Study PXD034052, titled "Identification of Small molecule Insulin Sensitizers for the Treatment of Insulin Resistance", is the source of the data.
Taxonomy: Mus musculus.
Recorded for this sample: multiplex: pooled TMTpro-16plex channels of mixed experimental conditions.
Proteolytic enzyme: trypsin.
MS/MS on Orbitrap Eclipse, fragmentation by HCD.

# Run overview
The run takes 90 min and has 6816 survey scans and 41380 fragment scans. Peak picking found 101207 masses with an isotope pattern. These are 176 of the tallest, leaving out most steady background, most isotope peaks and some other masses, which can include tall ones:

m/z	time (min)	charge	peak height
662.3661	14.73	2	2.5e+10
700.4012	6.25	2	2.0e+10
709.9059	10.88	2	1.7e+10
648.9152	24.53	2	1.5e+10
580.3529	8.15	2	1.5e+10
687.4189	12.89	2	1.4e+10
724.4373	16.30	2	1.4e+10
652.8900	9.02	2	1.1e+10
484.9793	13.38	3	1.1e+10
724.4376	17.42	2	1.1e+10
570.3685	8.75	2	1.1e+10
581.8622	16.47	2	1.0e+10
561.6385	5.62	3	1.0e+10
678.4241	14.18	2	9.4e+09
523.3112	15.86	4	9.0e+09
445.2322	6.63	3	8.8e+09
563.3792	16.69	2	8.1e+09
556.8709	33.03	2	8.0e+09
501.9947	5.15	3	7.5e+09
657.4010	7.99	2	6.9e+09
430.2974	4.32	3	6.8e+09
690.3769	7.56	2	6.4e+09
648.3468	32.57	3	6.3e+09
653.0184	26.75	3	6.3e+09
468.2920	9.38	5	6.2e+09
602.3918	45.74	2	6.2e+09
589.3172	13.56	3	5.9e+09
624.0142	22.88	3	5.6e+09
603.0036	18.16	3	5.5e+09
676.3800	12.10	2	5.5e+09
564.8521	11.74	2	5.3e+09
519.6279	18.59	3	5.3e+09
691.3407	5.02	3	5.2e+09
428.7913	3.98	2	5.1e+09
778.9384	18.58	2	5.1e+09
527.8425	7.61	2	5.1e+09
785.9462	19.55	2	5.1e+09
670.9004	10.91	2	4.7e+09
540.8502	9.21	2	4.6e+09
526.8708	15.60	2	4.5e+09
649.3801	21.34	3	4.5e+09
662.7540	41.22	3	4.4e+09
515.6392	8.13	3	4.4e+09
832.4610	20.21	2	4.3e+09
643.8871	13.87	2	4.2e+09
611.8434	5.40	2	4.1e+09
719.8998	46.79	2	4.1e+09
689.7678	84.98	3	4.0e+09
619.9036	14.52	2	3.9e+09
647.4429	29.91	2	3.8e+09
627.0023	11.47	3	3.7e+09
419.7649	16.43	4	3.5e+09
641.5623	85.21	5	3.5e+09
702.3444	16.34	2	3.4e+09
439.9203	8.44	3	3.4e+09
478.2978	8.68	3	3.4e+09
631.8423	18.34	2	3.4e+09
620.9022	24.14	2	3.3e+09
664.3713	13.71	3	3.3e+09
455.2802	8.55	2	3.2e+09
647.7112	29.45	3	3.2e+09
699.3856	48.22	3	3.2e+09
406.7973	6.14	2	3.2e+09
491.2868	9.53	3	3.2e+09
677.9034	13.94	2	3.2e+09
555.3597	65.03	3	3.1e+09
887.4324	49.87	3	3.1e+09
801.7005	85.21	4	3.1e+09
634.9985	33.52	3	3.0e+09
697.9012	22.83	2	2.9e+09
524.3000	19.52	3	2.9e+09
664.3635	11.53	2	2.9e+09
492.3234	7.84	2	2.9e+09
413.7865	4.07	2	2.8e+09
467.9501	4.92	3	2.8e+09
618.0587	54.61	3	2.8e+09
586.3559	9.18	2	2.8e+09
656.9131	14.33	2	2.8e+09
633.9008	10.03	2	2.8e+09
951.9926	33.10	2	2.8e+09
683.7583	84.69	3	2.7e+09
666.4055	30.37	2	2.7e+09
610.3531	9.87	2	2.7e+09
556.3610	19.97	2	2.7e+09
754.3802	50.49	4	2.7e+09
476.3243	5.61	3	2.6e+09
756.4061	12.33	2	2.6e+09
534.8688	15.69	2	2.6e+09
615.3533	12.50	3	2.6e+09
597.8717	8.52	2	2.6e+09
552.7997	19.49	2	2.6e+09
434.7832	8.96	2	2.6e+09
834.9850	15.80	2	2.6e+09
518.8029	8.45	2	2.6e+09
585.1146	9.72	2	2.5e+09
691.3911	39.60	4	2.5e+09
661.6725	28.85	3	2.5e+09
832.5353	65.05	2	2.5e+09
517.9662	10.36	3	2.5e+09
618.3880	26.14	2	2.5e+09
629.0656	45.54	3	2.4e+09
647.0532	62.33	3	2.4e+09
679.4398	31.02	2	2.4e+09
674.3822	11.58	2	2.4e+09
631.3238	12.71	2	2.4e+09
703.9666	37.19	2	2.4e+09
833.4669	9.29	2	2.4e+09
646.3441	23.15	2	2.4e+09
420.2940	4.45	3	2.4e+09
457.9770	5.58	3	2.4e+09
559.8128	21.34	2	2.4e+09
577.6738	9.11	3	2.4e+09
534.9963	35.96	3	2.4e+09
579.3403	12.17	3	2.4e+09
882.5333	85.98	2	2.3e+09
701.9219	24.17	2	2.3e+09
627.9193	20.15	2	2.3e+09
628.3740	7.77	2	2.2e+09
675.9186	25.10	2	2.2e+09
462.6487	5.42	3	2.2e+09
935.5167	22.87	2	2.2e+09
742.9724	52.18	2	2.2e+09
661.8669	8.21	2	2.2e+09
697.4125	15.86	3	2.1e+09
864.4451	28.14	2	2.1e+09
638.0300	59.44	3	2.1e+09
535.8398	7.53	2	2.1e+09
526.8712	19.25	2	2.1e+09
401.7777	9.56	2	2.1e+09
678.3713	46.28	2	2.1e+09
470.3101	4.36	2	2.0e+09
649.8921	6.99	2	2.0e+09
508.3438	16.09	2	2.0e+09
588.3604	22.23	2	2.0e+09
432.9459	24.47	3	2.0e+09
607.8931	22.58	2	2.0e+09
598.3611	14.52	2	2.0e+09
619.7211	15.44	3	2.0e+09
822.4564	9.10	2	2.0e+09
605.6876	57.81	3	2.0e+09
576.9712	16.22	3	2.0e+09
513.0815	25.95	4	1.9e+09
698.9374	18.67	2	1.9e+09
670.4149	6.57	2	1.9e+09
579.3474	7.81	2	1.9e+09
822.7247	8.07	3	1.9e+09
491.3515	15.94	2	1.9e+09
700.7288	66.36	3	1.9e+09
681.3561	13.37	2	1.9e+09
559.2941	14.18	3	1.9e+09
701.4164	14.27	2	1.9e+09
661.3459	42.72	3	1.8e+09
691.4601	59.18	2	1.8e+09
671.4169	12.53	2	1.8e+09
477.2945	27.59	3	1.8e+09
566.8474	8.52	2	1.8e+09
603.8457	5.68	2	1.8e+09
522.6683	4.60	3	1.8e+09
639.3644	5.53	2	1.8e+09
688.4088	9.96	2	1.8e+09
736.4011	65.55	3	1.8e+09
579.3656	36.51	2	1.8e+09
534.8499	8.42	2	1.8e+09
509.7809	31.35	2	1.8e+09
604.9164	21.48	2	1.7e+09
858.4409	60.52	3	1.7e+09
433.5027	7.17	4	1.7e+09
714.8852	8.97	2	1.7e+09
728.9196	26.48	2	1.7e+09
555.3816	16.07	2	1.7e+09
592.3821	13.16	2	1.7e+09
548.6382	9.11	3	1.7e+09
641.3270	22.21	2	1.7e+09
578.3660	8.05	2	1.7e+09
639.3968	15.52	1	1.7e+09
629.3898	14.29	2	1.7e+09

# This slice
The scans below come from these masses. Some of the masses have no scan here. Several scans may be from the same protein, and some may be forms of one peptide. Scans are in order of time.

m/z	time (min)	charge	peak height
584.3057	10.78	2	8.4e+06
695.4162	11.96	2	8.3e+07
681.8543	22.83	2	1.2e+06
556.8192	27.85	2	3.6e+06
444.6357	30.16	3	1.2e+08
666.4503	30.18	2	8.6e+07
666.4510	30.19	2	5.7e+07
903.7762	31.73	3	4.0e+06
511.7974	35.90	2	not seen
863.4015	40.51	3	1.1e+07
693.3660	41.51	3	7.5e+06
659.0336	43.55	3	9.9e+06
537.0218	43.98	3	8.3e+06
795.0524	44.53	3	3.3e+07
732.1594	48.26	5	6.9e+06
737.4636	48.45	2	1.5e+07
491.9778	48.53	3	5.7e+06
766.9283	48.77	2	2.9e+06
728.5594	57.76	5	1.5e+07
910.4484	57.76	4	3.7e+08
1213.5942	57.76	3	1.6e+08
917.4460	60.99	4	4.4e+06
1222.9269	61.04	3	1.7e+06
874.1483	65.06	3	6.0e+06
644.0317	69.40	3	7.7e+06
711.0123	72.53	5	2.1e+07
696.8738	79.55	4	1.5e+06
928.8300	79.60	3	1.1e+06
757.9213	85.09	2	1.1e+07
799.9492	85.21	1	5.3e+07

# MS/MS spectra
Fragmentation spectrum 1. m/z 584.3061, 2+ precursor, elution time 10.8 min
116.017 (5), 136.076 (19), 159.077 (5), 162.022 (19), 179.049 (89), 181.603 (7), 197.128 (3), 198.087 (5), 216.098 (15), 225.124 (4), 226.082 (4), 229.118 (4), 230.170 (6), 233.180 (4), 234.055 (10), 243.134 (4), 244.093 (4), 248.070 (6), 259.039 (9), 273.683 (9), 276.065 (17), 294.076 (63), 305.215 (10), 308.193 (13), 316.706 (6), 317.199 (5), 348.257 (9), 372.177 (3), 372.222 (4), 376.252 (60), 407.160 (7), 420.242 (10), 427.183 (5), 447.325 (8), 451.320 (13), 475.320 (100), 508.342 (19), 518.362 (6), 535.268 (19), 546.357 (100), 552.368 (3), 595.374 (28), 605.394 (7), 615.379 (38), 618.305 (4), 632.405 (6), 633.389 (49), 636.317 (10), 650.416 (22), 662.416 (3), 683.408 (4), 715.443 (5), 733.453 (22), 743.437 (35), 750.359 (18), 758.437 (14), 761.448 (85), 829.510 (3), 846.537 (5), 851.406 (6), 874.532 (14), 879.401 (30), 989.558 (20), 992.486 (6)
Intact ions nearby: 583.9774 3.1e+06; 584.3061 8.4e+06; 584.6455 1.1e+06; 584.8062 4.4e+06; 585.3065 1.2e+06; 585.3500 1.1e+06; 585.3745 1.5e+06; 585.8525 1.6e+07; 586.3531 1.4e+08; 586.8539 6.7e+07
Best match: (+304.21)-AVASQLDC(+57.02)
Probability: 0.99
Fragment assignments:
y1: 179.049
y2: 294.076
y3: 407.160
b1: 376.252
b2: 475.320
b3: 546.357
b4: 633.389
b5: 761.448
b6: 874.532
b7: 989.558
y2-H2O: 276.065
b4-H2O: 615.379
b5-H2O: 743.437
a1: 348.257
a2: 447.325
a3: 518.362
a4: 605.394
a5: 733.453
a6: 846.537
AS internal: 159.077
SQ-H2O internal: 198.087
SQ internal: 216.098
LD internal: 229.118
whole tag: 305.215

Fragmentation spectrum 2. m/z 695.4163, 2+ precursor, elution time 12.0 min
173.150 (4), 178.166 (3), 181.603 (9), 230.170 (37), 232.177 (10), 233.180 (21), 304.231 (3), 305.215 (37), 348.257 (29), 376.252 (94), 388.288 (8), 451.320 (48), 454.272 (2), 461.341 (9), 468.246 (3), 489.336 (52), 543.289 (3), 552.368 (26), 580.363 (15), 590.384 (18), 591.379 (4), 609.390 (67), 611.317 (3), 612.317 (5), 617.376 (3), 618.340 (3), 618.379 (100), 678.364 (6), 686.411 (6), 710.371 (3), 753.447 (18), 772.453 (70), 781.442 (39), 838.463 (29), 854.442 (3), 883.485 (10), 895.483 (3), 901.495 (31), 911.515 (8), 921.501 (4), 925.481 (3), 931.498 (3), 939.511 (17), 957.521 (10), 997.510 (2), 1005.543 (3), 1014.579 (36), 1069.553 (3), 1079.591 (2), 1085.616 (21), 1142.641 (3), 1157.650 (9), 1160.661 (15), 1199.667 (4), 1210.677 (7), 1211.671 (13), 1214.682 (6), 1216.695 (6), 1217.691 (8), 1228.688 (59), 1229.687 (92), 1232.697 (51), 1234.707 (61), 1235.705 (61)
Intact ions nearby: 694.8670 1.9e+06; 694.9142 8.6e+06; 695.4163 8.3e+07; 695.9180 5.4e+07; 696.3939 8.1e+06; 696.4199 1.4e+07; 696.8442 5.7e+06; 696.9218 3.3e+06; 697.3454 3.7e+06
Best match: (+304.21)-ALEYGTK(+304.21)
Probability: 0.99
Fragment assignments:
y1: 451.320
y2: 552.368
y3: 609.390
y4: 772.453
y5: 901.495
y6: 1014.579
b1: 376.252
b2: 489.336
b3: 618.379
b4: 781.442
b5: 838.463
b6: 939.511
y3-H2O: 591.379
y5-H2O: 883.485
b6-H2O: 921.501
a1: 348.257
a2: 461.341
a3: 590.384
a4: 753.447
a6: 911.515
p-H2O^2+: 686.411
whole tag: 305.215

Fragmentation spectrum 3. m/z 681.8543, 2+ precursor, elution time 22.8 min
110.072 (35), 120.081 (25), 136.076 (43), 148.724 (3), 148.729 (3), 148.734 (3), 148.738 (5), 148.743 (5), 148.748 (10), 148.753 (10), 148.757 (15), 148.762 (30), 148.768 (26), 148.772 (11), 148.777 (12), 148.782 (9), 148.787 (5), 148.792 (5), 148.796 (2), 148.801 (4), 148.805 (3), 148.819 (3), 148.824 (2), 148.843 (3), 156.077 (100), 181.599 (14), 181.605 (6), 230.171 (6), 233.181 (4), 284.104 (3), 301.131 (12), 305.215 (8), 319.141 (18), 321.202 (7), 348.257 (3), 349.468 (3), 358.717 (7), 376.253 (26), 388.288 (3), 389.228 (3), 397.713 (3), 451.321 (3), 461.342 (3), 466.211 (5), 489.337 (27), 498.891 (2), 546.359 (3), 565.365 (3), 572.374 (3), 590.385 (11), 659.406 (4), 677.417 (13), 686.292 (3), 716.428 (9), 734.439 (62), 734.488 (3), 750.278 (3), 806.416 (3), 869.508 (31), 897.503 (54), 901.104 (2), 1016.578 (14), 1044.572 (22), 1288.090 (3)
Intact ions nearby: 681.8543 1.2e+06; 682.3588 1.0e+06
Best match: (+304.21)-AITSGYFYH
Probability: 0.99
Fragment assignments:
y1: 156.077
y2: 319.141
y3: 466.211
y5: 686.292
b1: 376.253
b2: 489.337
b3: 590.385
b4: 677.417
b5: 734.439
b6: 897.503
b7: 1044.572
y2-H2O: 301.131
b3-H2O: 572.374
b4-H2O: 659.406
b5-H2O: 716.428
a1: 348.257
a2: 461.342
a6: 869.508
a7: 1016.578
imm. H: 110.072
imm. F: 120.081
imm. Y: 136.076
whole tag: 305.215

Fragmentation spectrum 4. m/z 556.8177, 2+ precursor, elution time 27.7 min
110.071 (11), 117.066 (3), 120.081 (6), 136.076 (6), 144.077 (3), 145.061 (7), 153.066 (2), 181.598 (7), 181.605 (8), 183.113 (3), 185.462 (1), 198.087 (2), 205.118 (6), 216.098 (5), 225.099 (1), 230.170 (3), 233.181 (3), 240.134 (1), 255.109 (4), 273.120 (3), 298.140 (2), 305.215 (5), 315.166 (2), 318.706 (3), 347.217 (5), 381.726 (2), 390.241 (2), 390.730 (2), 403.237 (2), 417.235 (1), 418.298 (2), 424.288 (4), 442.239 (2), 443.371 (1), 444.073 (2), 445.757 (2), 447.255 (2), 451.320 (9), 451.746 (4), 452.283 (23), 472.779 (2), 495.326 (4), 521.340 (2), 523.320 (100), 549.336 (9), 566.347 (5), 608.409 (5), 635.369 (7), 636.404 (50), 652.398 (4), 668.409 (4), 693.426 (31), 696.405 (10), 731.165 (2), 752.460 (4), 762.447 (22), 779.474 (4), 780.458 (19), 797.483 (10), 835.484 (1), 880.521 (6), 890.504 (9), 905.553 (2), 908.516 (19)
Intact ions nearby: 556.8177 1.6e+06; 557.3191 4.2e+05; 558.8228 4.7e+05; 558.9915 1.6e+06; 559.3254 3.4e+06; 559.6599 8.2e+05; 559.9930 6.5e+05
Best match: (+304.21)-FAIGSQVS
Probability: 0.99
Fragment assignments:
y2: 205.118
b1: 452.283
b2: 523.320
b3: 636.404
b4: 693.426
b5: 780.458
b6: 908.516
y3-H2O: 315.166
b5-H2O: 762.447
b6-H2O: 890.504
a1: 424.288
a2: 495.326
a3: 608.409
a5: 752.460
a6: 880.521
GS-CO internal: 117.066
GS internal: 145.061
SQ-H2O internal: 198.087
SQ internal: 216.098
GSQ-H2O internal: 255.109
GSQ internal: 273.120
imm. F: 120.081
whole tag: 305.215

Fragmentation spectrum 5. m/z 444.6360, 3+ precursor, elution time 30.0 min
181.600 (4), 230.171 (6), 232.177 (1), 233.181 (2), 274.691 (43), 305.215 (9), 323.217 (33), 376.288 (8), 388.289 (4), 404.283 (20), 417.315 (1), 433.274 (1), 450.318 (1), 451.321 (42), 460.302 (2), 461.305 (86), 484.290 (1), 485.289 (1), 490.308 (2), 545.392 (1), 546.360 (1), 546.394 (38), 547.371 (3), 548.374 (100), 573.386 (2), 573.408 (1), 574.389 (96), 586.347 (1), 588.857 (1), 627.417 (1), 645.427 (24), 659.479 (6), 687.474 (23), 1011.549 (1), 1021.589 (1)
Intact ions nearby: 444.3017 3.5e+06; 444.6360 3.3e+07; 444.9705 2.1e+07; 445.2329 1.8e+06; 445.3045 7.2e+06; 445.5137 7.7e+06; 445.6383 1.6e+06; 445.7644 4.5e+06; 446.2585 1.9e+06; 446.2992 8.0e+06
Best match: (+304.21)-VGIIPPK(+304.21)
Probability: 0.95
Fragment assignments:
y1: 451.321
y2: 548.374
y2^2+: 274.691
y3: 645.427
y3^2+: 323.217
b1: 404.283
b2: 461.305
b3: 574.389
b4: 687.474
y3-H2O: 627.417
a1: 376.288
a3: 546.394
a4: 659.479
whole tag: 305.215

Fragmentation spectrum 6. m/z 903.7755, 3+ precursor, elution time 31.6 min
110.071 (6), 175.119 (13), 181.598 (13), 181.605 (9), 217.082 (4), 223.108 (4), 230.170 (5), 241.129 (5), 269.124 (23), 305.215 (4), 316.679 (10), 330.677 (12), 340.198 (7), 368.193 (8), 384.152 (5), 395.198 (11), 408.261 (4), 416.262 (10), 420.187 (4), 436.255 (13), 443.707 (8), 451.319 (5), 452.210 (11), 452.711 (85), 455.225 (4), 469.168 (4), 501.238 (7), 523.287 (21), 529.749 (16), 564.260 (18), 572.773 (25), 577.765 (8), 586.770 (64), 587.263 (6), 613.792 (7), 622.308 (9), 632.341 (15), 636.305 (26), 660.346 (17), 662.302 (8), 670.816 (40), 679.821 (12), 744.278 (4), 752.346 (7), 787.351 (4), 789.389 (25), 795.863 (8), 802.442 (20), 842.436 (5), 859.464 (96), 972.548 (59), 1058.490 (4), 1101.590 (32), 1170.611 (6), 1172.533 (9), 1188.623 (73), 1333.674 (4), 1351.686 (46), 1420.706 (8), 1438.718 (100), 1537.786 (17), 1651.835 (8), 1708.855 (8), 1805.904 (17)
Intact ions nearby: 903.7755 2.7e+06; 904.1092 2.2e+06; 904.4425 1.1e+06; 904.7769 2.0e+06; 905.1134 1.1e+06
Best match: (+304.21)-MSHEDPGNVSYSEIGGLSEQIR
Probability: 0.99
Fragment assignments:
y1: 175.119
y3: 416.262
y5: 632.341
y7: 802.442
y8: 859.464
y9: 972.548
y10: 1101.590
y11: 1188.623
y12: 1351.686
y13: 1438.718
y14: 1537.786
y15: 1651.835
y16: 1708.855
y17: 1805.904
b1: 436.255
b2: 523.287
b3: 660.346
b3^2+: 330.677
b4: 789.389
b4^2+: 395.198
b5^2+: 452.711
b6^2+: 501.238
b7: 1058.490
b7^2+: 529.749
b8: 1172.533
b8^2+: 586.770
b9^2+: 636.305
b10^2+: 679.821
y8-NH3: 842.436
y11-H2O: 1170.611
y12-H2O: 1333.674
y13-H2O: 1420.706
b5-H2O^2+: 443.707
b8-H2O^2+: 577.765
b10-H2O^2+: 670.816
b11-H2O^2+: 752.346
b12-H2O^2+: 795.863
a1: 408.261
SE internal: 217.082
PGN internal: 269.124
PGNV internal: 368.193
DPGN internal: 384.152
PGNVS internal: 455.225
SHED internal: 469.168
imm. H: 110.071
whole tag: 305.215

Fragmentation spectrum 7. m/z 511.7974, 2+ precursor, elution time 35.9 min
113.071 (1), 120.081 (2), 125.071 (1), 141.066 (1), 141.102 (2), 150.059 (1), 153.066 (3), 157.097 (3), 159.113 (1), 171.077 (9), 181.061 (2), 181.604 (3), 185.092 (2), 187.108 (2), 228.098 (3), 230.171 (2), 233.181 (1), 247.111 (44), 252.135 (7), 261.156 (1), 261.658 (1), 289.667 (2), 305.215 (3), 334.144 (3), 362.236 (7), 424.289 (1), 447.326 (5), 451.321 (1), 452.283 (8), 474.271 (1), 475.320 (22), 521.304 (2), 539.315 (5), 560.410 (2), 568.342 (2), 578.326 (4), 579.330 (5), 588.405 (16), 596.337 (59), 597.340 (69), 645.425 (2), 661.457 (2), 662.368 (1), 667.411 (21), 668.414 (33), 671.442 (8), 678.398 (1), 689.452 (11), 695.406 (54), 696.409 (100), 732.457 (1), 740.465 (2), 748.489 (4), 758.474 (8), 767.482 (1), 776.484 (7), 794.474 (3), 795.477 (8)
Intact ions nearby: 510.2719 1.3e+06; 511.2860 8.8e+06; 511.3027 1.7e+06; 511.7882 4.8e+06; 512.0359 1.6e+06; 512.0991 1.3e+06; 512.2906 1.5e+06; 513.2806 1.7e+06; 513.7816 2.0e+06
Best match: (+304.21)-GILTSPM
Probability: 0.99
Fragment assignments:
y1: 150.059
y2: 247.111
y3: 334.144
b1: 362.236
b2: 475.320
b3: 588.405
b4: 689.452
b5: 776.484
b4-H2O: 671.442
b5-H2O: 758.474
a2: 447.326
a3: 560.410
a4: 661.457
a5: 748.489
whole tag: 305.215

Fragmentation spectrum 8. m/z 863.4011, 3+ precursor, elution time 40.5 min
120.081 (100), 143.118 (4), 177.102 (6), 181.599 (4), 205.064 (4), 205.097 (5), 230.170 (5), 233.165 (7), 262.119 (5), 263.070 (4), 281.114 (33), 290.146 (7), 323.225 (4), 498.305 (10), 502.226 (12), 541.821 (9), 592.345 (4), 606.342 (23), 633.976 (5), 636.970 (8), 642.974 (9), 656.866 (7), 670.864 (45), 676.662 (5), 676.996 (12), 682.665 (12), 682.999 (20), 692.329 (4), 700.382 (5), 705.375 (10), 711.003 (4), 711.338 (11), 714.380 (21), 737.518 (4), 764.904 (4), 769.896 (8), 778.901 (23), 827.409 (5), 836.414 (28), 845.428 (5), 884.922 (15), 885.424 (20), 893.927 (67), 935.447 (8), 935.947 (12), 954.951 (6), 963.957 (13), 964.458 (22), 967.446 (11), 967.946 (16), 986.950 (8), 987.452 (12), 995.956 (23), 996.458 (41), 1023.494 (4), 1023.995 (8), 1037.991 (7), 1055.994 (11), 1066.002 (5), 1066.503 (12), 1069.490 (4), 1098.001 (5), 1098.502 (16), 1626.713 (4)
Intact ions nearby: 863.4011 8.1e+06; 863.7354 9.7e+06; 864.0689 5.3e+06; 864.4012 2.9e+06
Best match: (+304.21)-K(+304.21)EESEESEDDM(+15.99)GFGLFD
Probability: 0.99
Fragment assignments:
y2: 281.114
b1: 737.518
b3^2+: 498.305
b4^2+: 541.821
b5^2+: 606.342
b6^2+: 670.864
b7^2+: 714.380
b8^2+: 778.901
b9^2+: 836.414
b10^2+: 893.927
b11^2+: 967.446
b12^2+: 995.956
b13^2+: 1069.490
b14^2+: 1098.001
b7-H2O^2+: 705.375
b8-H2O^2+: 769.896
b9-H2O^2+: 827.409
b10-H2O^2+: 884.922
b12-H2O^2+: 986.950
b12-NH3^2+: 987.452
GF-CO internal: 177.102
M(+15.99)G internal: 205.064
GF internal: 205.097
GFG internal: 262.119
DM(+15.99) internal: 263.070
imm. F: 120.081
b10-H2O^2+ iso1: 885.424
b11^2+ iso1: 967.946
b12^2+ iso1: 996.458

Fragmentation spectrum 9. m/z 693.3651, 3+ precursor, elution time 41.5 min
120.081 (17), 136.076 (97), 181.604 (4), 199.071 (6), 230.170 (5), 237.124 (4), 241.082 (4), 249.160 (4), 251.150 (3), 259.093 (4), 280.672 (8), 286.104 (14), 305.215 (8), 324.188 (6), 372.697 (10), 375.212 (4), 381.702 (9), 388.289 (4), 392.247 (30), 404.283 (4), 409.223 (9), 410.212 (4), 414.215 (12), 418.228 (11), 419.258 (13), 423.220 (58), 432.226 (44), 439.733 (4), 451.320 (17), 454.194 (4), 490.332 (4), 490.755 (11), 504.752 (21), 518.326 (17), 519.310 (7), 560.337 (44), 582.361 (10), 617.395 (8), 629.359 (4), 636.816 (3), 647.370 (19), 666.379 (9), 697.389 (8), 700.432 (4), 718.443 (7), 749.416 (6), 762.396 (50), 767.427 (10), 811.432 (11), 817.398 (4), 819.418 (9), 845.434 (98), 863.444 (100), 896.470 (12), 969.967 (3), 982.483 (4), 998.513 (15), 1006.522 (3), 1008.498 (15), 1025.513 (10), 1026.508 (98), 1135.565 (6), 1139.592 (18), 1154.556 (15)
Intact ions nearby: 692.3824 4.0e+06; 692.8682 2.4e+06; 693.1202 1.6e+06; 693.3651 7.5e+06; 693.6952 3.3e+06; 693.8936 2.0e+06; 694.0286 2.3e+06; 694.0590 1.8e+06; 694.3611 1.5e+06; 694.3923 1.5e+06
Best match: no reliable match

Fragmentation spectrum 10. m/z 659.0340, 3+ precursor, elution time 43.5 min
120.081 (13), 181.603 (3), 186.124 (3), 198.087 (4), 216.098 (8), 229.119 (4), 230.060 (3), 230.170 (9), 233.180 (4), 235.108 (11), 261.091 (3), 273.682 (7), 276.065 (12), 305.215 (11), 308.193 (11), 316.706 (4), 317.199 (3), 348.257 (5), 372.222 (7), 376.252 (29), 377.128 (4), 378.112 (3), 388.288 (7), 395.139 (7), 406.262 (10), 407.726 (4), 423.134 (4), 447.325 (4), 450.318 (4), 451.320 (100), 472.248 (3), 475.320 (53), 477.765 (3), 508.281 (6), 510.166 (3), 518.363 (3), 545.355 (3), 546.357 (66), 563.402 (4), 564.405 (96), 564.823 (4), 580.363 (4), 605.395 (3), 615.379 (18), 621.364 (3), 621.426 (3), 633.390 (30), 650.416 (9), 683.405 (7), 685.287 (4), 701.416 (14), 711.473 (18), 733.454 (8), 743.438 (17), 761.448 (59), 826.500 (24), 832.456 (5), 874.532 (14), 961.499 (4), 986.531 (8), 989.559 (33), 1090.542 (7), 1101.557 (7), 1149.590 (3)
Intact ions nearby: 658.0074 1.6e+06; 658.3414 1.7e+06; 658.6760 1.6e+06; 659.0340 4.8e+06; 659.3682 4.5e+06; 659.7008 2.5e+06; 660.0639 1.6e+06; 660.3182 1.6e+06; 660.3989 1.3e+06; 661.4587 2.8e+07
Relative to scan 1, the neutral mass is about 807.48 Da heavier. Recurring here: scan 1's b1, b2, b3, b4, b5, b6 and b7. Moved by the same mass: that scan's y1 to 986.531 (y5 here), y2 to 1101.557 (y6 here).
Best match: (+304.21)-AVASQLDC(+57.02)N(+0.98)FLK(+304.21)
Probability: 0.99
Fragment assignments:
y1: 451.320
y2: 564.405
y3: 711.473
y4: 826.500
y5: 986.531
y6: 1101.557
b1: 376.252
b2: 475.320
b3: 546.357
b4: 633.390
b5: 761.448
b6: 874.532
b7: 989.559
b8: 1149.590
b4-H2O: 615.379
b5-H2O: 743.438
a1: 348.257
a2: 447.325
a3: 518.363
a4: 605.395
a5: 733.454
SQ-H2O internal: 198.087
SQ internal: 216.098
LD internal: 229.119
DC(+57.02) internal: 276.065
C(+57.02)N(+0.98)F internal: 423.134
imm. F: 120.081
whole tag: 305.215

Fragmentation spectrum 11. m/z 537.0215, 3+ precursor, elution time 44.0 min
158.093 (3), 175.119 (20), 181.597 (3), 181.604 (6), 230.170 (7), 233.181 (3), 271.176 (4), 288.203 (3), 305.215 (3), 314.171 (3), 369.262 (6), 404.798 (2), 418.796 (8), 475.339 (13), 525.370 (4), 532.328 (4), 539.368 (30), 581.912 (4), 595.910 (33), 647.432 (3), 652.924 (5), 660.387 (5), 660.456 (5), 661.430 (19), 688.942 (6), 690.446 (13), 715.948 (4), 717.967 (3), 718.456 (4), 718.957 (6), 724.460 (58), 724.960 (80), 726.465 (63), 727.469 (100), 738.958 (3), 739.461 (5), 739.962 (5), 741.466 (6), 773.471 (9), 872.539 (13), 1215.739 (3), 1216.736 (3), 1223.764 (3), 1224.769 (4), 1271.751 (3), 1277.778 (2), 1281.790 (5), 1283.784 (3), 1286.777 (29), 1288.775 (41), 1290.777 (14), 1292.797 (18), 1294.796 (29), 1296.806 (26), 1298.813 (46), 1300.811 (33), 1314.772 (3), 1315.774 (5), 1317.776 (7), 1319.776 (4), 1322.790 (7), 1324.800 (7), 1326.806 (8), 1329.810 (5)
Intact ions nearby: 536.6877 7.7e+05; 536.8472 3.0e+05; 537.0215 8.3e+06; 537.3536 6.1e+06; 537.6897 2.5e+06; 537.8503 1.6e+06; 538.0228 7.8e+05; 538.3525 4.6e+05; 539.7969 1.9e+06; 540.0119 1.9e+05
Best match: (+304.21)-K(+304.21)VLQLMLR
Probability: 0.99
Fragment assignments:
y1: 175.119
y2: 288.203
y4: 532.328
y5: 660.387
y6: 773.471
y7: 872.539
b1^2+: 369.262
b2^2+: 418.796
b3^2+: 475.339
b4^2+: 539.368
b5^2+: 595.910
b6^2+: 661.430
b7^2+: 717.967
y1-NH3: 158.093
y2-NH3: 271.176
whole tag: 305.215

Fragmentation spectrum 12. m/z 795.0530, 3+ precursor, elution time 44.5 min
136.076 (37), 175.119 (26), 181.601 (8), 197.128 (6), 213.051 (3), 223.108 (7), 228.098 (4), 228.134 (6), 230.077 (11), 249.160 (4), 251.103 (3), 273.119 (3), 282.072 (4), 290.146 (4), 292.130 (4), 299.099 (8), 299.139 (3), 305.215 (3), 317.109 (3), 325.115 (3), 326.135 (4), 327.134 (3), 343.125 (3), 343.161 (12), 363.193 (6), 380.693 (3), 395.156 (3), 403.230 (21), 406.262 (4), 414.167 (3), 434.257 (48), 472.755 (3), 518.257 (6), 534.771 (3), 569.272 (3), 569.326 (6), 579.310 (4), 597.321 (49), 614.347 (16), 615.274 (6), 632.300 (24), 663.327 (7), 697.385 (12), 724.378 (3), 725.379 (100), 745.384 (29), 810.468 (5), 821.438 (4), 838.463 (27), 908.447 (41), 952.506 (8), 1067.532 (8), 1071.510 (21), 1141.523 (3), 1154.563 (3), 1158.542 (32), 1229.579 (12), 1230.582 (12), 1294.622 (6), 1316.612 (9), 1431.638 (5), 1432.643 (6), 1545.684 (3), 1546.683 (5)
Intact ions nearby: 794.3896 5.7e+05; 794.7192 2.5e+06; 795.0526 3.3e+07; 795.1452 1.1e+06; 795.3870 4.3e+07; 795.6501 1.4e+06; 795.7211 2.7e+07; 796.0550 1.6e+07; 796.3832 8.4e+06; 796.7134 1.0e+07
Best match: (+304.21)-EYQLNDSASYYLNDLDR
Probability: 0.99
Fragment assignments:
y1: 175.119
y2: 290.146
y3: 403.230
y4: 518.257
y5: 632.300
y6: 745.384
y7: 908.447
y8: 1071.510
y9: 1158.542
y10: 1229.579
y11: 1316.612
y12: 1431.638
y13: 1545.684
b1: 434.257
b2: 597.321
b3: 725.379
b4: 838.463
b5: 952.506
b6: 1067.532
b7: 1154.563
y2-NH3: 273.119
y5-NH3: 615.274
y9-NH3: 1141.523
b2-H2O: 579.310
b4-NH3: 821.438
b9-H2O: 1294.622
a1: 406.262
a2: 569.326
a3: 697.385
a4: 810.468
SY-CO internal: 223.108
LN internal: 228.134
ND internal: 230.077
SY internal: 251.103
YQ internal: 292.130
NDS-H2O internal: 299.099
YY-CO internal: 299.139
NDS internal: 317.109
YY internal: 327.134
LND internal: 343.161
SYY internal: 414.167
imm. Y: 136.076
whole tag: 305.215
y10 iso1: 1230.582
y12 iso1: 1432.643
y13 iso1: 1546.683

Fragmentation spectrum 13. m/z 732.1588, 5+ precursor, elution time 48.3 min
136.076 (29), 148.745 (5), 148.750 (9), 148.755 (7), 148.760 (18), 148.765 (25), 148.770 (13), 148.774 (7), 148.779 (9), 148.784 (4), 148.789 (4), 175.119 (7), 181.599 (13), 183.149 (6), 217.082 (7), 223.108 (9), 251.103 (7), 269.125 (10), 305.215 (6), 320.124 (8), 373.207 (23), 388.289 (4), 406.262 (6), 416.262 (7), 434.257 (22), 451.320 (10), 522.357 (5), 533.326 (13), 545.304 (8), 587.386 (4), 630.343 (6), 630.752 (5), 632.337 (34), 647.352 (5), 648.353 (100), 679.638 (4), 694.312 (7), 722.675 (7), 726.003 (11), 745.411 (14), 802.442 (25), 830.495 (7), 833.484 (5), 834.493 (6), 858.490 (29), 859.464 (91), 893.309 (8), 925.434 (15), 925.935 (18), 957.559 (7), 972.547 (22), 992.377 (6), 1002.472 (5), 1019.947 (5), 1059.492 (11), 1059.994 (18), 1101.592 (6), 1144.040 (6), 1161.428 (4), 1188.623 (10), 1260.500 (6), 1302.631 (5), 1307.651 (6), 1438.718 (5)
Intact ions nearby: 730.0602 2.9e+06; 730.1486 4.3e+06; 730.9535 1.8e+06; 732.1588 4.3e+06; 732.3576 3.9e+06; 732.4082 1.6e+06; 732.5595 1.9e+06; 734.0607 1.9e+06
Best match: (+304.21)-EVDPLVYNM(+15.99)SHEDPGNVSYSEIGGLSEQIR at M+2
Probability: 0.90
Close rivals: (+304.21)-EVDPLVYNMSHEDP(+15.99)GNVSYSEIGGLSEQIR at M+2 [0.05]
The peaks do not settle the modification site.
Fragment assignments under the best match:
y1: 175.119
y3: 416.262
y4: 545.304
y5: 632.337
y7: 802.442
y8: 859.464
y9: 972.547
y10: 1101.592
y11: 1188.623
y13: 1438.718
b1: 434.257
b2: 533.326
b3: 648.353
b4: 745.411
b5: 858.490
b6: 957.559
b13^2+: 925.434
b15^2+: 1002.472
b16^2+: 1059.492
b3-H2O: 630.343
b18-NH3^2+: 1144.040
a1: 406.262
a5: 830.495
SE internal: 217.082
SY-CO internal: 223.108
SY internal: 251.103
PGN internal: 269.125
imm. Y: 136.076
whole tag: 305.215
b13^2+ iso1: 925.935
b16^2+ iso1: 1059.994

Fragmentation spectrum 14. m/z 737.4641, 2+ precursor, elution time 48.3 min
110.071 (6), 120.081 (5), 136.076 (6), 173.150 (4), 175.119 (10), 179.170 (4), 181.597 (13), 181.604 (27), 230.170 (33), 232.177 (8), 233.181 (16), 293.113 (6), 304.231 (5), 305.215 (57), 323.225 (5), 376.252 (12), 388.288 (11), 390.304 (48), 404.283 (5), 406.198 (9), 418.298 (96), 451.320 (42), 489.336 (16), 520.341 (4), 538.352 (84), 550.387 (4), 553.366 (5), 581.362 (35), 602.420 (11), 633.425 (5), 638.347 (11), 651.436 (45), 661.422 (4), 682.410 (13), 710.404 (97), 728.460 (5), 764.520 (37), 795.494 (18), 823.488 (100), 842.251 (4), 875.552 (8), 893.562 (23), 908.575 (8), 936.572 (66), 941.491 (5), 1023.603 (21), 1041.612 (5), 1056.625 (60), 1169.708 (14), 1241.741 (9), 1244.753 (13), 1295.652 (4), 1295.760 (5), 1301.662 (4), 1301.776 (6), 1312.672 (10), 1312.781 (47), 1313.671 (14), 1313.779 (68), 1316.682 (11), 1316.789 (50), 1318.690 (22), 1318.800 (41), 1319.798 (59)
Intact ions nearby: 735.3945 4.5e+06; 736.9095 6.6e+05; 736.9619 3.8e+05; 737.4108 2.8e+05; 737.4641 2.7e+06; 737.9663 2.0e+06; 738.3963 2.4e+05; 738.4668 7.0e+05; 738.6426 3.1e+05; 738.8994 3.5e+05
Best match: (+304.21)-IYELISK(+304.21)
Probability: 0.99
Fragment assignments:
y1: 451.320
y2: 538.352
y3: 651.436
y4: 764.520
y5: 893.562
y6: 1056.625
b1: 418.298
b2: 581.362
b3: 710.404
b4: 823.488
b5: 936.572
b6: 1023.603
y2-H2O: 520.341
y3-H2O: 633.425
y5-H2O: 875.552
a1: 390.304
a2: 553.366
a3: 682.410
a4: 795.494
a5: 908.575
p-H2O^2+: 728.460
YE internal: 293.113
YEL internal: 406.198
imm. Y: 136.076
whole tag: 305.215

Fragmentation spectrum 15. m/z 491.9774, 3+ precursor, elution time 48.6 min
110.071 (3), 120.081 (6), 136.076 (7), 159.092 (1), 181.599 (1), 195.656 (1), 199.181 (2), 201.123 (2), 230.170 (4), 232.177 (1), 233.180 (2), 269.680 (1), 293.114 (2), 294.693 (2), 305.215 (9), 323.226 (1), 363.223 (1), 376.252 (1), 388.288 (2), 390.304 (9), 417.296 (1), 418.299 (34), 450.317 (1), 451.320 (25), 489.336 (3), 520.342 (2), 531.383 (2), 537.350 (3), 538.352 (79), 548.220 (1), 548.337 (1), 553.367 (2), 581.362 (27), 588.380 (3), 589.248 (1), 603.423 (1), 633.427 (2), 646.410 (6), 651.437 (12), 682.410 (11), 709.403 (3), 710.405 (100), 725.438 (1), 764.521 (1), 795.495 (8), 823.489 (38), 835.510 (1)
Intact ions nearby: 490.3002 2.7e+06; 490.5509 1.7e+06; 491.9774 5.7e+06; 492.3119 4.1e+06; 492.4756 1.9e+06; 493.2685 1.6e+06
The same neutral mass as scan 14, at another charge and at about the same time. Recurring here: that scan's b1, b2, b3, b4, y1, y2, y3 and y4.
Best match: (+304.21)-IYELISK(+304.21)
Probability: 0.99
Fragment assignments:
y1: 451.320
y2: 538.352
y2^2+: 269.680
y3: 651.437
y4: 764.521
b1: 418.299
b2: 581.362
b3: 710.405
b4: 823.489
y2-H2O: 520.342
y3-H2O: 633.427
a1: 390.304
a2: 553.367
a3: 682.410
a4: 795.495
IS internal: 201.123
YE internal: 293.114
imm. Y: 136.076
whole tag: 305.215

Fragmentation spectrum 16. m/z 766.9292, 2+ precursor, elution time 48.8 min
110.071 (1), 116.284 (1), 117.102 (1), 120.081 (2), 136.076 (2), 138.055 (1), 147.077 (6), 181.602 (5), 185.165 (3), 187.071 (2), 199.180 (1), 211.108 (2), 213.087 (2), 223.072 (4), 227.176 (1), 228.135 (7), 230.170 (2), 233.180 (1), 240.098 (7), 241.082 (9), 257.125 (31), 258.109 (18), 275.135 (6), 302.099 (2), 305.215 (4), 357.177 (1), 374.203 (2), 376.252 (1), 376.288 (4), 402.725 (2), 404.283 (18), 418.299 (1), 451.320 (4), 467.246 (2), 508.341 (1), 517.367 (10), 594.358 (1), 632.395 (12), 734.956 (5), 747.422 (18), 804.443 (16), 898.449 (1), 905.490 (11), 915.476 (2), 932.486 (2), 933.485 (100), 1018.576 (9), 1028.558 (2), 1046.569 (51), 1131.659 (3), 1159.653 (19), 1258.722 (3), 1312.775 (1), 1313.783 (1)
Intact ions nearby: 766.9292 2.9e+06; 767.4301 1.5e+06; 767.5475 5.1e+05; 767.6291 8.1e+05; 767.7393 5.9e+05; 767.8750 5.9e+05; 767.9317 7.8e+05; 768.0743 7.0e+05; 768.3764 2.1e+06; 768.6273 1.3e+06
Best match: (+304.21)-VLDDGELLVQQ
Probability: 0.99
Fragment assignments:
y1: 147.077
y2: 275.135
y3: 374.203
b1: 404.283
b2: 517.367
b3: 632.395
b4: 747.422
b5: 804.443
b6: 933.485
b7: 1046.569
b8: 1159.653
b9: 1258.722
y2-H2O: 257.125
y2-NH3: 258.109
y3-NH3: 357.177
b6-H2O: 915.476
b7-H2O: 1028.558
a1: 376.288
a6: 905.490
a7: 1018.576
a8: 1131.659
GE internal: 187.071
LL-CO internal: 199.180
LL internal: 227.176
VQ internal: 228.135
DGE internal: 302.099
whole tag: 305.215

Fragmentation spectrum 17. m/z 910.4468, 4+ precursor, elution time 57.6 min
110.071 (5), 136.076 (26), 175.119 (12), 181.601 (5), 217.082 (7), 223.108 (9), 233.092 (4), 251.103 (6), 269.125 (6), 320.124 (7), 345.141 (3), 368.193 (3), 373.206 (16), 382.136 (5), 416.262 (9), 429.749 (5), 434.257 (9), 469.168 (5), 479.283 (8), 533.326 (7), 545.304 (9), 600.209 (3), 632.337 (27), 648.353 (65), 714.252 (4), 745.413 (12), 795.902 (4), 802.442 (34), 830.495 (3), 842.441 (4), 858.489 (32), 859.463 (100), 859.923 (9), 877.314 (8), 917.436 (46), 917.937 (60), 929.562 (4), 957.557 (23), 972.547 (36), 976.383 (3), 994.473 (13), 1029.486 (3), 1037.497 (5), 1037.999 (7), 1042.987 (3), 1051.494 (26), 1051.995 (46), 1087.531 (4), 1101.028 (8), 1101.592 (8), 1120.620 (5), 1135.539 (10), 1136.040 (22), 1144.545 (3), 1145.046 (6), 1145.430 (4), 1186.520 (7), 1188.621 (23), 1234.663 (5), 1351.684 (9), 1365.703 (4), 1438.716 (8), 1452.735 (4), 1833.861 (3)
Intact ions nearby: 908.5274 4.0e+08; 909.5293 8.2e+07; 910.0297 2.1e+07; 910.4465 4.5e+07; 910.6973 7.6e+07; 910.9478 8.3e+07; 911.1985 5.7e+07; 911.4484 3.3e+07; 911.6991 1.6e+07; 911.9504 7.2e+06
Compared with scan 6, this peptide measures about 929.45 Da heavier. The peaks in common include scan 6's y5, y7, y8, y9, y10, y11, y12 and y13. Moved by the same mass, divided by the ion's charge: that scan's b1 to 1365.703 (b9 here), b2 to 1452.735 (b10 here), b4^2+ to 859.923 (b12^2+ here), b5^2+ to 917.436 (b13^2+ here), b7^2+ to 994.473 (b15^2+ here).
Best match: (+304.21)-EVDPLVYNMSHEDPGNVSYSEIGGLSEQIR
Probability: 0.99
Fragment assignments:
y1: 175.119
y3: 416.262
y4: 545.304
y5: 632.337
y7: 802.442
y8: 859.463
y9: 972.547
y10: 1101.592
y11: 1188.621
y12: 1351.684
y13: 1438.716
b1: 434.257
b2: 533.326
b3: 648.353
b5: 858.489
b6: 957.557
b7: 1120.620
b8: 1234.663
b9: 1365.703
b10: 1452.735
b12^2+: 859.923
b13: 1833.861
b13^2+: 917.436
b15^2+: 994.473
b16^2+: 1051.494
b17^2+: 1101.028
b18^2+: 1144.545
y8-NH3: 842.441
b16-NH3^2+: 1042.987
b18-H2O^2+: 1135.539
b18-NH3^2+: 1136.040
a5: 830.495
a6: 929.562
SE internal: 217.082
SY-CO internal: 223.108
SY-H2O internal: 233.092
SY internal: 251.103
PGN internal: 269.125
SEQ internal: 345.141
PGNV internal: 368.193
HED internal: 382.136
SHED internal: 469.168
imm. H: 110.071
imm. Y: 136.076
b13^2+ iso1: 917.937
b16^2+ iso1: 1051.995
b18^2+ iso1: 1145.046

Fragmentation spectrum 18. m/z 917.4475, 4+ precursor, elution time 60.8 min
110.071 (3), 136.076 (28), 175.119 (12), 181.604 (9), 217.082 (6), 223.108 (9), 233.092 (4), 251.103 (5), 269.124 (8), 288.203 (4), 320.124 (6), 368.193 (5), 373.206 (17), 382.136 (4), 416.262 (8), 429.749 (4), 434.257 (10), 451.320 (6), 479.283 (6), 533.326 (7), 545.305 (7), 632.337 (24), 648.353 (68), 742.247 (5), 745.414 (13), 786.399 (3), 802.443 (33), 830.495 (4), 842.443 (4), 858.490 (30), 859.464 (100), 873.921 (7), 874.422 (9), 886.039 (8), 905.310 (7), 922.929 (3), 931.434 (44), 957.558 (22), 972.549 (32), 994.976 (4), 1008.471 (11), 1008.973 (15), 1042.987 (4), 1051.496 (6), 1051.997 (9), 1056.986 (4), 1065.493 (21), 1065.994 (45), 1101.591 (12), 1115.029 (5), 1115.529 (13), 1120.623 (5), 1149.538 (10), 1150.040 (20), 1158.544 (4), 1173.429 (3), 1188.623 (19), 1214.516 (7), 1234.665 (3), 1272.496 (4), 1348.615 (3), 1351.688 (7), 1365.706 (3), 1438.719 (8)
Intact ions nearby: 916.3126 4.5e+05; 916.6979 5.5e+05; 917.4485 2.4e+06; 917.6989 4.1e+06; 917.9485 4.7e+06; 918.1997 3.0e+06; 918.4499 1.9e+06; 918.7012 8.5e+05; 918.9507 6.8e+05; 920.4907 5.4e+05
Relative to scan 17, this peptide measures about 28.00 Da heavier. Recurring here: scan 17's y5, y7, y8, y9, y10, y11, y12 and y13. Moved by the same mass, divided by the ion's charge: that scan's b12^2+ to 873.921, b13^2+ to 931.434, b15^2+ to 1008.471, b16^2+ to 1065.493, b17^2+ to 1115.029.
Best match: (+304.21)-EVDPLVYNMS(+27.99)HEDPGNVSYSEIGGLSEQIR
Probability: 0.85
Fragment assignments:
y1: 175.119
y2: 288.203
y3: 416.262
y4: 545.305
y5: 632.337
y7: 802.443
y8: 859.464
y9: 972.549
y10: 1101.591
y11: 1188.623
y12: 1351.688
y13: 1438.719
b1: 434.257
b2: 533.326
b3: 648.353
b5: 858.490
b6: 957.558
b7: 1120.623
b8: 1234.665
b9: 1365.706
b12^2+: 873.921
b13^2+: 931.434
b15^2+: 1008.471
b16^2+: 1065.493
b17^2+: 1115.029
b18^2+: 1158.544
y8-NH3: 842.443
b13-NH3^2+: 922.929
b16-NH3^2+: 1056.986
b18-H2O^2+: 1149.538
b18-NH3^2+: 1150.040
a5: 830.495
SE internal: 217.082
SY-CO internal: 223.108
SY-H2O internal: 233.092
SY internal: 251.103
PGN internal: 269.124
PGNV internal: 368.193
S(+27.99)HE internal: 382.136
imm. H: 110.071
imm. Y: 136.076
b12^2+ iso1: 874.422
b15^2+ iso1: 1008.973
b16^2+ iso1: 1065.994
b17^2+ iso1: 1115.529

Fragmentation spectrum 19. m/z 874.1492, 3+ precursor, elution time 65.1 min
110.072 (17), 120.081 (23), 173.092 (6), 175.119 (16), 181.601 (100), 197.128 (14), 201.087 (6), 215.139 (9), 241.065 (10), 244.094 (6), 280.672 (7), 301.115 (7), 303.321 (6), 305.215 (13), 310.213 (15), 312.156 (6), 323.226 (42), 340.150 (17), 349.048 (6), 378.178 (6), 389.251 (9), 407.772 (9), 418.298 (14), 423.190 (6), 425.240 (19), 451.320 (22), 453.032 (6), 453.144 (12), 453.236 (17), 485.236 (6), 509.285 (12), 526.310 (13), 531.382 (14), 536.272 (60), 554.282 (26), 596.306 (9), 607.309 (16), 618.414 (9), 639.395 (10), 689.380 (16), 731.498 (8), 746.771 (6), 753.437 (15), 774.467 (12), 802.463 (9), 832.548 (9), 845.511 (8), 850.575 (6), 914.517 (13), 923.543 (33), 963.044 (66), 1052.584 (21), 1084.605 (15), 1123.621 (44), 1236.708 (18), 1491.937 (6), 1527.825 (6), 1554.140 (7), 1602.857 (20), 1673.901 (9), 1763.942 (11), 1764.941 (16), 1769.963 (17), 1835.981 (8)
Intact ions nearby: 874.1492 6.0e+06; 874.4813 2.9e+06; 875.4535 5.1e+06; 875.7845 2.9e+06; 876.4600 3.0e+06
Best match: not identified

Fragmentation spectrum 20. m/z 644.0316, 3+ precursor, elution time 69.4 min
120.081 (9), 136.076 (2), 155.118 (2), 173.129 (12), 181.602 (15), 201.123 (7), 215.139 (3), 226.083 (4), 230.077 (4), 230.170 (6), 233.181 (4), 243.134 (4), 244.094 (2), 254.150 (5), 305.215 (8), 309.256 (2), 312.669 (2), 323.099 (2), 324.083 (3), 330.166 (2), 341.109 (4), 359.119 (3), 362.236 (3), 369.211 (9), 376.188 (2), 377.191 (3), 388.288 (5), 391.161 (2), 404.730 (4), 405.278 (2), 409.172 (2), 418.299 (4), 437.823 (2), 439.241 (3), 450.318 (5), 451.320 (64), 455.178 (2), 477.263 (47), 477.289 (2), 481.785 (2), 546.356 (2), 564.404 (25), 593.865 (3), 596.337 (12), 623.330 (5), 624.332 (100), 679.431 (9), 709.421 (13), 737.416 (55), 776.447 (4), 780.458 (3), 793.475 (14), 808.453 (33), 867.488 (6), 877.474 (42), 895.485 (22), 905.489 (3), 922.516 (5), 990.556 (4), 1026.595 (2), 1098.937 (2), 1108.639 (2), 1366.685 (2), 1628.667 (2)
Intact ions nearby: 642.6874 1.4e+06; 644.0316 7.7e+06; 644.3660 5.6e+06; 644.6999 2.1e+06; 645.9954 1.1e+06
Best match: (+304.21)-GDFLASLENDIK(+304.21)
Probability: 0.99
Fragment assignments:
y1: 451.320
y2: 564.404
y3: 679.431
y4: 793.475
y5: 922.516
b1: 362.236
b2: 477.263
b3: 624.332
b4: 737.416
b5: 808.453
b6: 895.485
b10: 1366.685
y4-NH3: 776.447
y5-NH3: 905.489
b6-H2O: 877.474
b7-H2O: 990.556
a3: 596.337
a4: 709.421
a5: 780.458
a6: 867.488
SL-CO internal: 173.129
SL internal: 201.123
LE-CO internal: 215.139
EN-H2O internal: 226.083
ND internal: 230.077
LE internal: 243.134
EN internal: 244.094
SLE internal: 330.166
END-H2O internal: 341.109
END internal: 359.119
DFL internal: 376.188
imm. F: 120.081
whole tag: 305.215

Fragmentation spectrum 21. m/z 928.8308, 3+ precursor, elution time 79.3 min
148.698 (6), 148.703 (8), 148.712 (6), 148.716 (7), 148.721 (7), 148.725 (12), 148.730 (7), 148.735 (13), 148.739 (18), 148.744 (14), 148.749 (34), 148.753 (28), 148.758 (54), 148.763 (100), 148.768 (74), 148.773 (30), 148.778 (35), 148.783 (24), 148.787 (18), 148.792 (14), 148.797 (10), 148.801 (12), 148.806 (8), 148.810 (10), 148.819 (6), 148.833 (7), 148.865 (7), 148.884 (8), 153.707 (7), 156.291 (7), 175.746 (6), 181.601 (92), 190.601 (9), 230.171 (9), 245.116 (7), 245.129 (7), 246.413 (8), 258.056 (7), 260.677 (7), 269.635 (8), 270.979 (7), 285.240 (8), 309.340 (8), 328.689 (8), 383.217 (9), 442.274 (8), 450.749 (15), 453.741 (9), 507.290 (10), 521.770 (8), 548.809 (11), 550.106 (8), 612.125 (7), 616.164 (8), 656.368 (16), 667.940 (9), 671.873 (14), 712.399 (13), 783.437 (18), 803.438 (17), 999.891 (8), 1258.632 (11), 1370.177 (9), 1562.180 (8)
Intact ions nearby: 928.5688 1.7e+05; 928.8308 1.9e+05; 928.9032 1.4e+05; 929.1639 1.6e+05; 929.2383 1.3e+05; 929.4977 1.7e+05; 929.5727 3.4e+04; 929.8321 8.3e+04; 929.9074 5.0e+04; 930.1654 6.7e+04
Best match: (+304.21)-HVDFPLTLDLAPFC(+57.02)AATC(+57.02)K(+304.21)
Probability: 0.90
Fragment assignments:
y3: 712.399
y4: 783.437
y8: 1258.632
b1: 442.274
b3: 656.368
b3^2+: 328.689
b4: 803.438
b5^2+: 450.749
b6^2+: 507.290
b9^2+: 671.873
y4-H2O^2+: 383.217
b7-H2O^2+: 548.809

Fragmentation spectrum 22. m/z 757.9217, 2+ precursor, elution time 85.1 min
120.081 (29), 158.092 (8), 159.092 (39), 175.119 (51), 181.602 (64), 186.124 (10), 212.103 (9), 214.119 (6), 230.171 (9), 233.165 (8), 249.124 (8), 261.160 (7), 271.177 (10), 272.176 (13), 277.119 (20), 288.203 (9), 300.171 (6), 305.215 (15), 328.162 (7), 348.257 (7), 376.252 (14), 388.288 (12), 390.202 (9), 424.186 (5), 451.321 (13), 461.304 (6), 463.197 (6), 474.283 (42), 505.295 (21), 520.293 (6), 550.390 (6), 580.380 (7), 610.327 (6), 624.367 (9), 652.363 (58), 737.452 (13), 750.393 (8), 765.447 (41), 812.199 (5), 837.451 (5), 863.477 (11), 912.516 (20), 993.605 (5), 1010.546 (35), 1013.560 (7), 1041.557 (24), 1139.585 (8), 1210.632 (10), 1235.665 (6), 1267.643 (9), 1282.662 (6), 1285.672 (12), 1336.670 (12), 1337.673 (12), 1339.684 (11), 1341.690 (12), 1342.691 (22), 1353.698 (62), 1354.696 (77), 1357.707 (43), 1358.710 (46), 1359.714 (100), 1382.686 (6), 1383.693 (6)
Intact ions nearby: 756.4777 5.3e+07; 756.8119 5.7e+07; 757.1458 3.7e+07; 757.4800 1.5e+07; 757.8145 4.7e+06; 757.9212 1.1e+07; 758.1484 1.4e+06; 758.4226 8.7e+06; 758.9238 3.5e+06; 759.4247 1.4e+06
Best match: (+304.21)-AEFIFEWLR
Probability: 0.99
Fragment assignments:
y1: 175.119
y2: 288.203
y3: 474.283
y5: 750.393
y6: 863.477
y7: 1010.546
y8: 1139.585
b1: 376.252
b2: 505.295
b3: 652.363
b4: 765.447
b5: 912.516
b6: 1041.557
y1-NH3: 158.092
y2-NH3: 271.177
a1: 348.257
a3: 624.367
a4: 737.452
a6: 1013.560
EFI internal: 390.202
FEW internal: 463.197
imm. F: 120.081
imm. W: 159.092
whole tag: 305.215

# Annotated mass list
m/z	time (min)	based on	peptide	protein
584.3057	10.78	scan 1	(+304.21)-AVASQLDC(+57.02)	Psmc6
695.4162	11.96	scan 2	(+304.21)-ALEYGTK(+304.21)	Suclg1
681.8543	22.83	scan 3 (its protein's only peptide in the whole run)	(+304.21)-AITSGYFYH	Dhx16 (rests on one peptide)
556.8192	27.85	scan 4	(+304.21)-FAIGSQVS	Mcm5
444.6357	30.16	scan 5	(+304.21)-VGIIPPK(+304.21)	Psmc6
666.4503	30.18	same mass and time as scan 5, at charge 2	(+304.21)-VGIIPPK(+304.21)	Psmc6
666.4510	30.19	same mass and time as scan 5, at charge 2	(+304.21)-VGIIPPK(+304.21)	Psmc6
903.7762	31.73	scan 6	(+304.21)-MSHEDPGNVSYSEIGGLSEQIR	Psmc6
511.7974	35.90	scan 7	(+304.21)-GILTSPM	Heatr5a
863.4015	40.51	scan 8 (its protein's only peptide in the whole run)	(+304.21)-K(+304.21)EESEESEDDM(+15.99)GFGLFD	Rplp1 (rests on one peptide)
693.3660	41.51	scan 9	unknown	-
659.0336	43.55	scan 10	(+304.21)-AVASQLDC(+57.02)N(+0.98)FLK(+304.21)	Psmc6
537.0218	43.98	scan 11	(+304.21)-K(+304.21)VLQLMLR	Mcm5
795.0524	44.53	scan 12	(+304.21)-EYQLNDSASYYLNDLDR	Gnai3
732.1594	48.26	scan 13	(+304.21)-EVDPLVYNM(+15.99)SHEDPGNVSYSEIGGLSEQIR at M+2 (site uncertain)	Psmc6
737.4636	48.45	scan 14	(+304.21)-IYELISK(+304.21)	Mcm5
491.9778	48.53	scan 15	(+304.21)-IYELISK(+304.21)	Mcm5
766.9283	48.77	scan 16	(+304.21)-VLDDGELLVQQ	Nsf
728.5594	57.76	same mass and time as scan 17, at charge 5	(+304.21)-EVDPLVYNMSHEDPGNVSYSEIGGLSEQIR	Psmc6
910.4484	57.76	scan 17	(+304.21)-EVDPLVYNMSHEDPGNVSYSEIGGLSEQIR	Psmc6
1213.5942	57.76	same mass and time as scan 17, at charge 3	(+304.21)-EVDPLVYNMSHEDPGNVSYSEIGGLSEQIR	Psmc6
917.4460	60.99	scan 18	(+304.21)-EVDPLVYNMS(+27.99)HEDPGNVSYSEIGGLSEQIR	Psmc6
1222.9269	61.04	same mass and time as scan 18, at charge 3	(+304.21)-EVDPLVYNMS(+27.99)HEDPGNVSYSEIGGLSEQIR	Psmc6
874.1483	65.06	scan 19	unknown	-
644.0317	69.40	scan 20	(+304.21)-GDFLASLENDIK(+304.21)	Nsf
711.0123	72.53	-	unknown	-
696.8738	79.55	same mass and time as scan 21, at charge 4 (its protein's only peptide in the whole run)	(+304.21)-HVDFPLTLDLAPFC(+57.02)AATC(+57.02)K(+304.21)	Usp45 (rests on one peptide)
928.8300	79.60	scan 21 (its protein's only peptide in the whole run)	(+304.21)-HVDFPLTLDLAPFC(+57.02)AATC(+57.02)K(+304.21)	Usp45 (rests on one peptide)
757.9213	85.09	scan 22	(+304.21)-AEFIFEWLR	Heatr5a
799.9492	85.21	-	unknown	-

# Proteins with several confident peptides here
- Scans 1, 5, 6, 10, 13, 17 and 18: 5 peptides of 26S proteasome regulatory subunit 10B (Psmc6, P62334). These scans cover residues 114-143, 162-168 and 186-197 of its 389 residues.
- Scans 4, 11, 14 and 15: 3 peptides of DNA replication licensing factor MCM5 (Mcm5, P49718). These scans cover residues 331-337, 683-690 and 710-717 of its 734 residues.
- Scans 7 and 22: 2 peptides of HEAT repeat-containing protein 5A (Heatr5a, Q5PRF0). These scans cover residues 23-31 and 1782-1788 of its 2038 residues.
- Scans 16 and 20: 2 peptides of Vesicle-fusing ATPase (Nsf, P46460). These scans cover residues 478-489 and 517-527 of its 744 residues.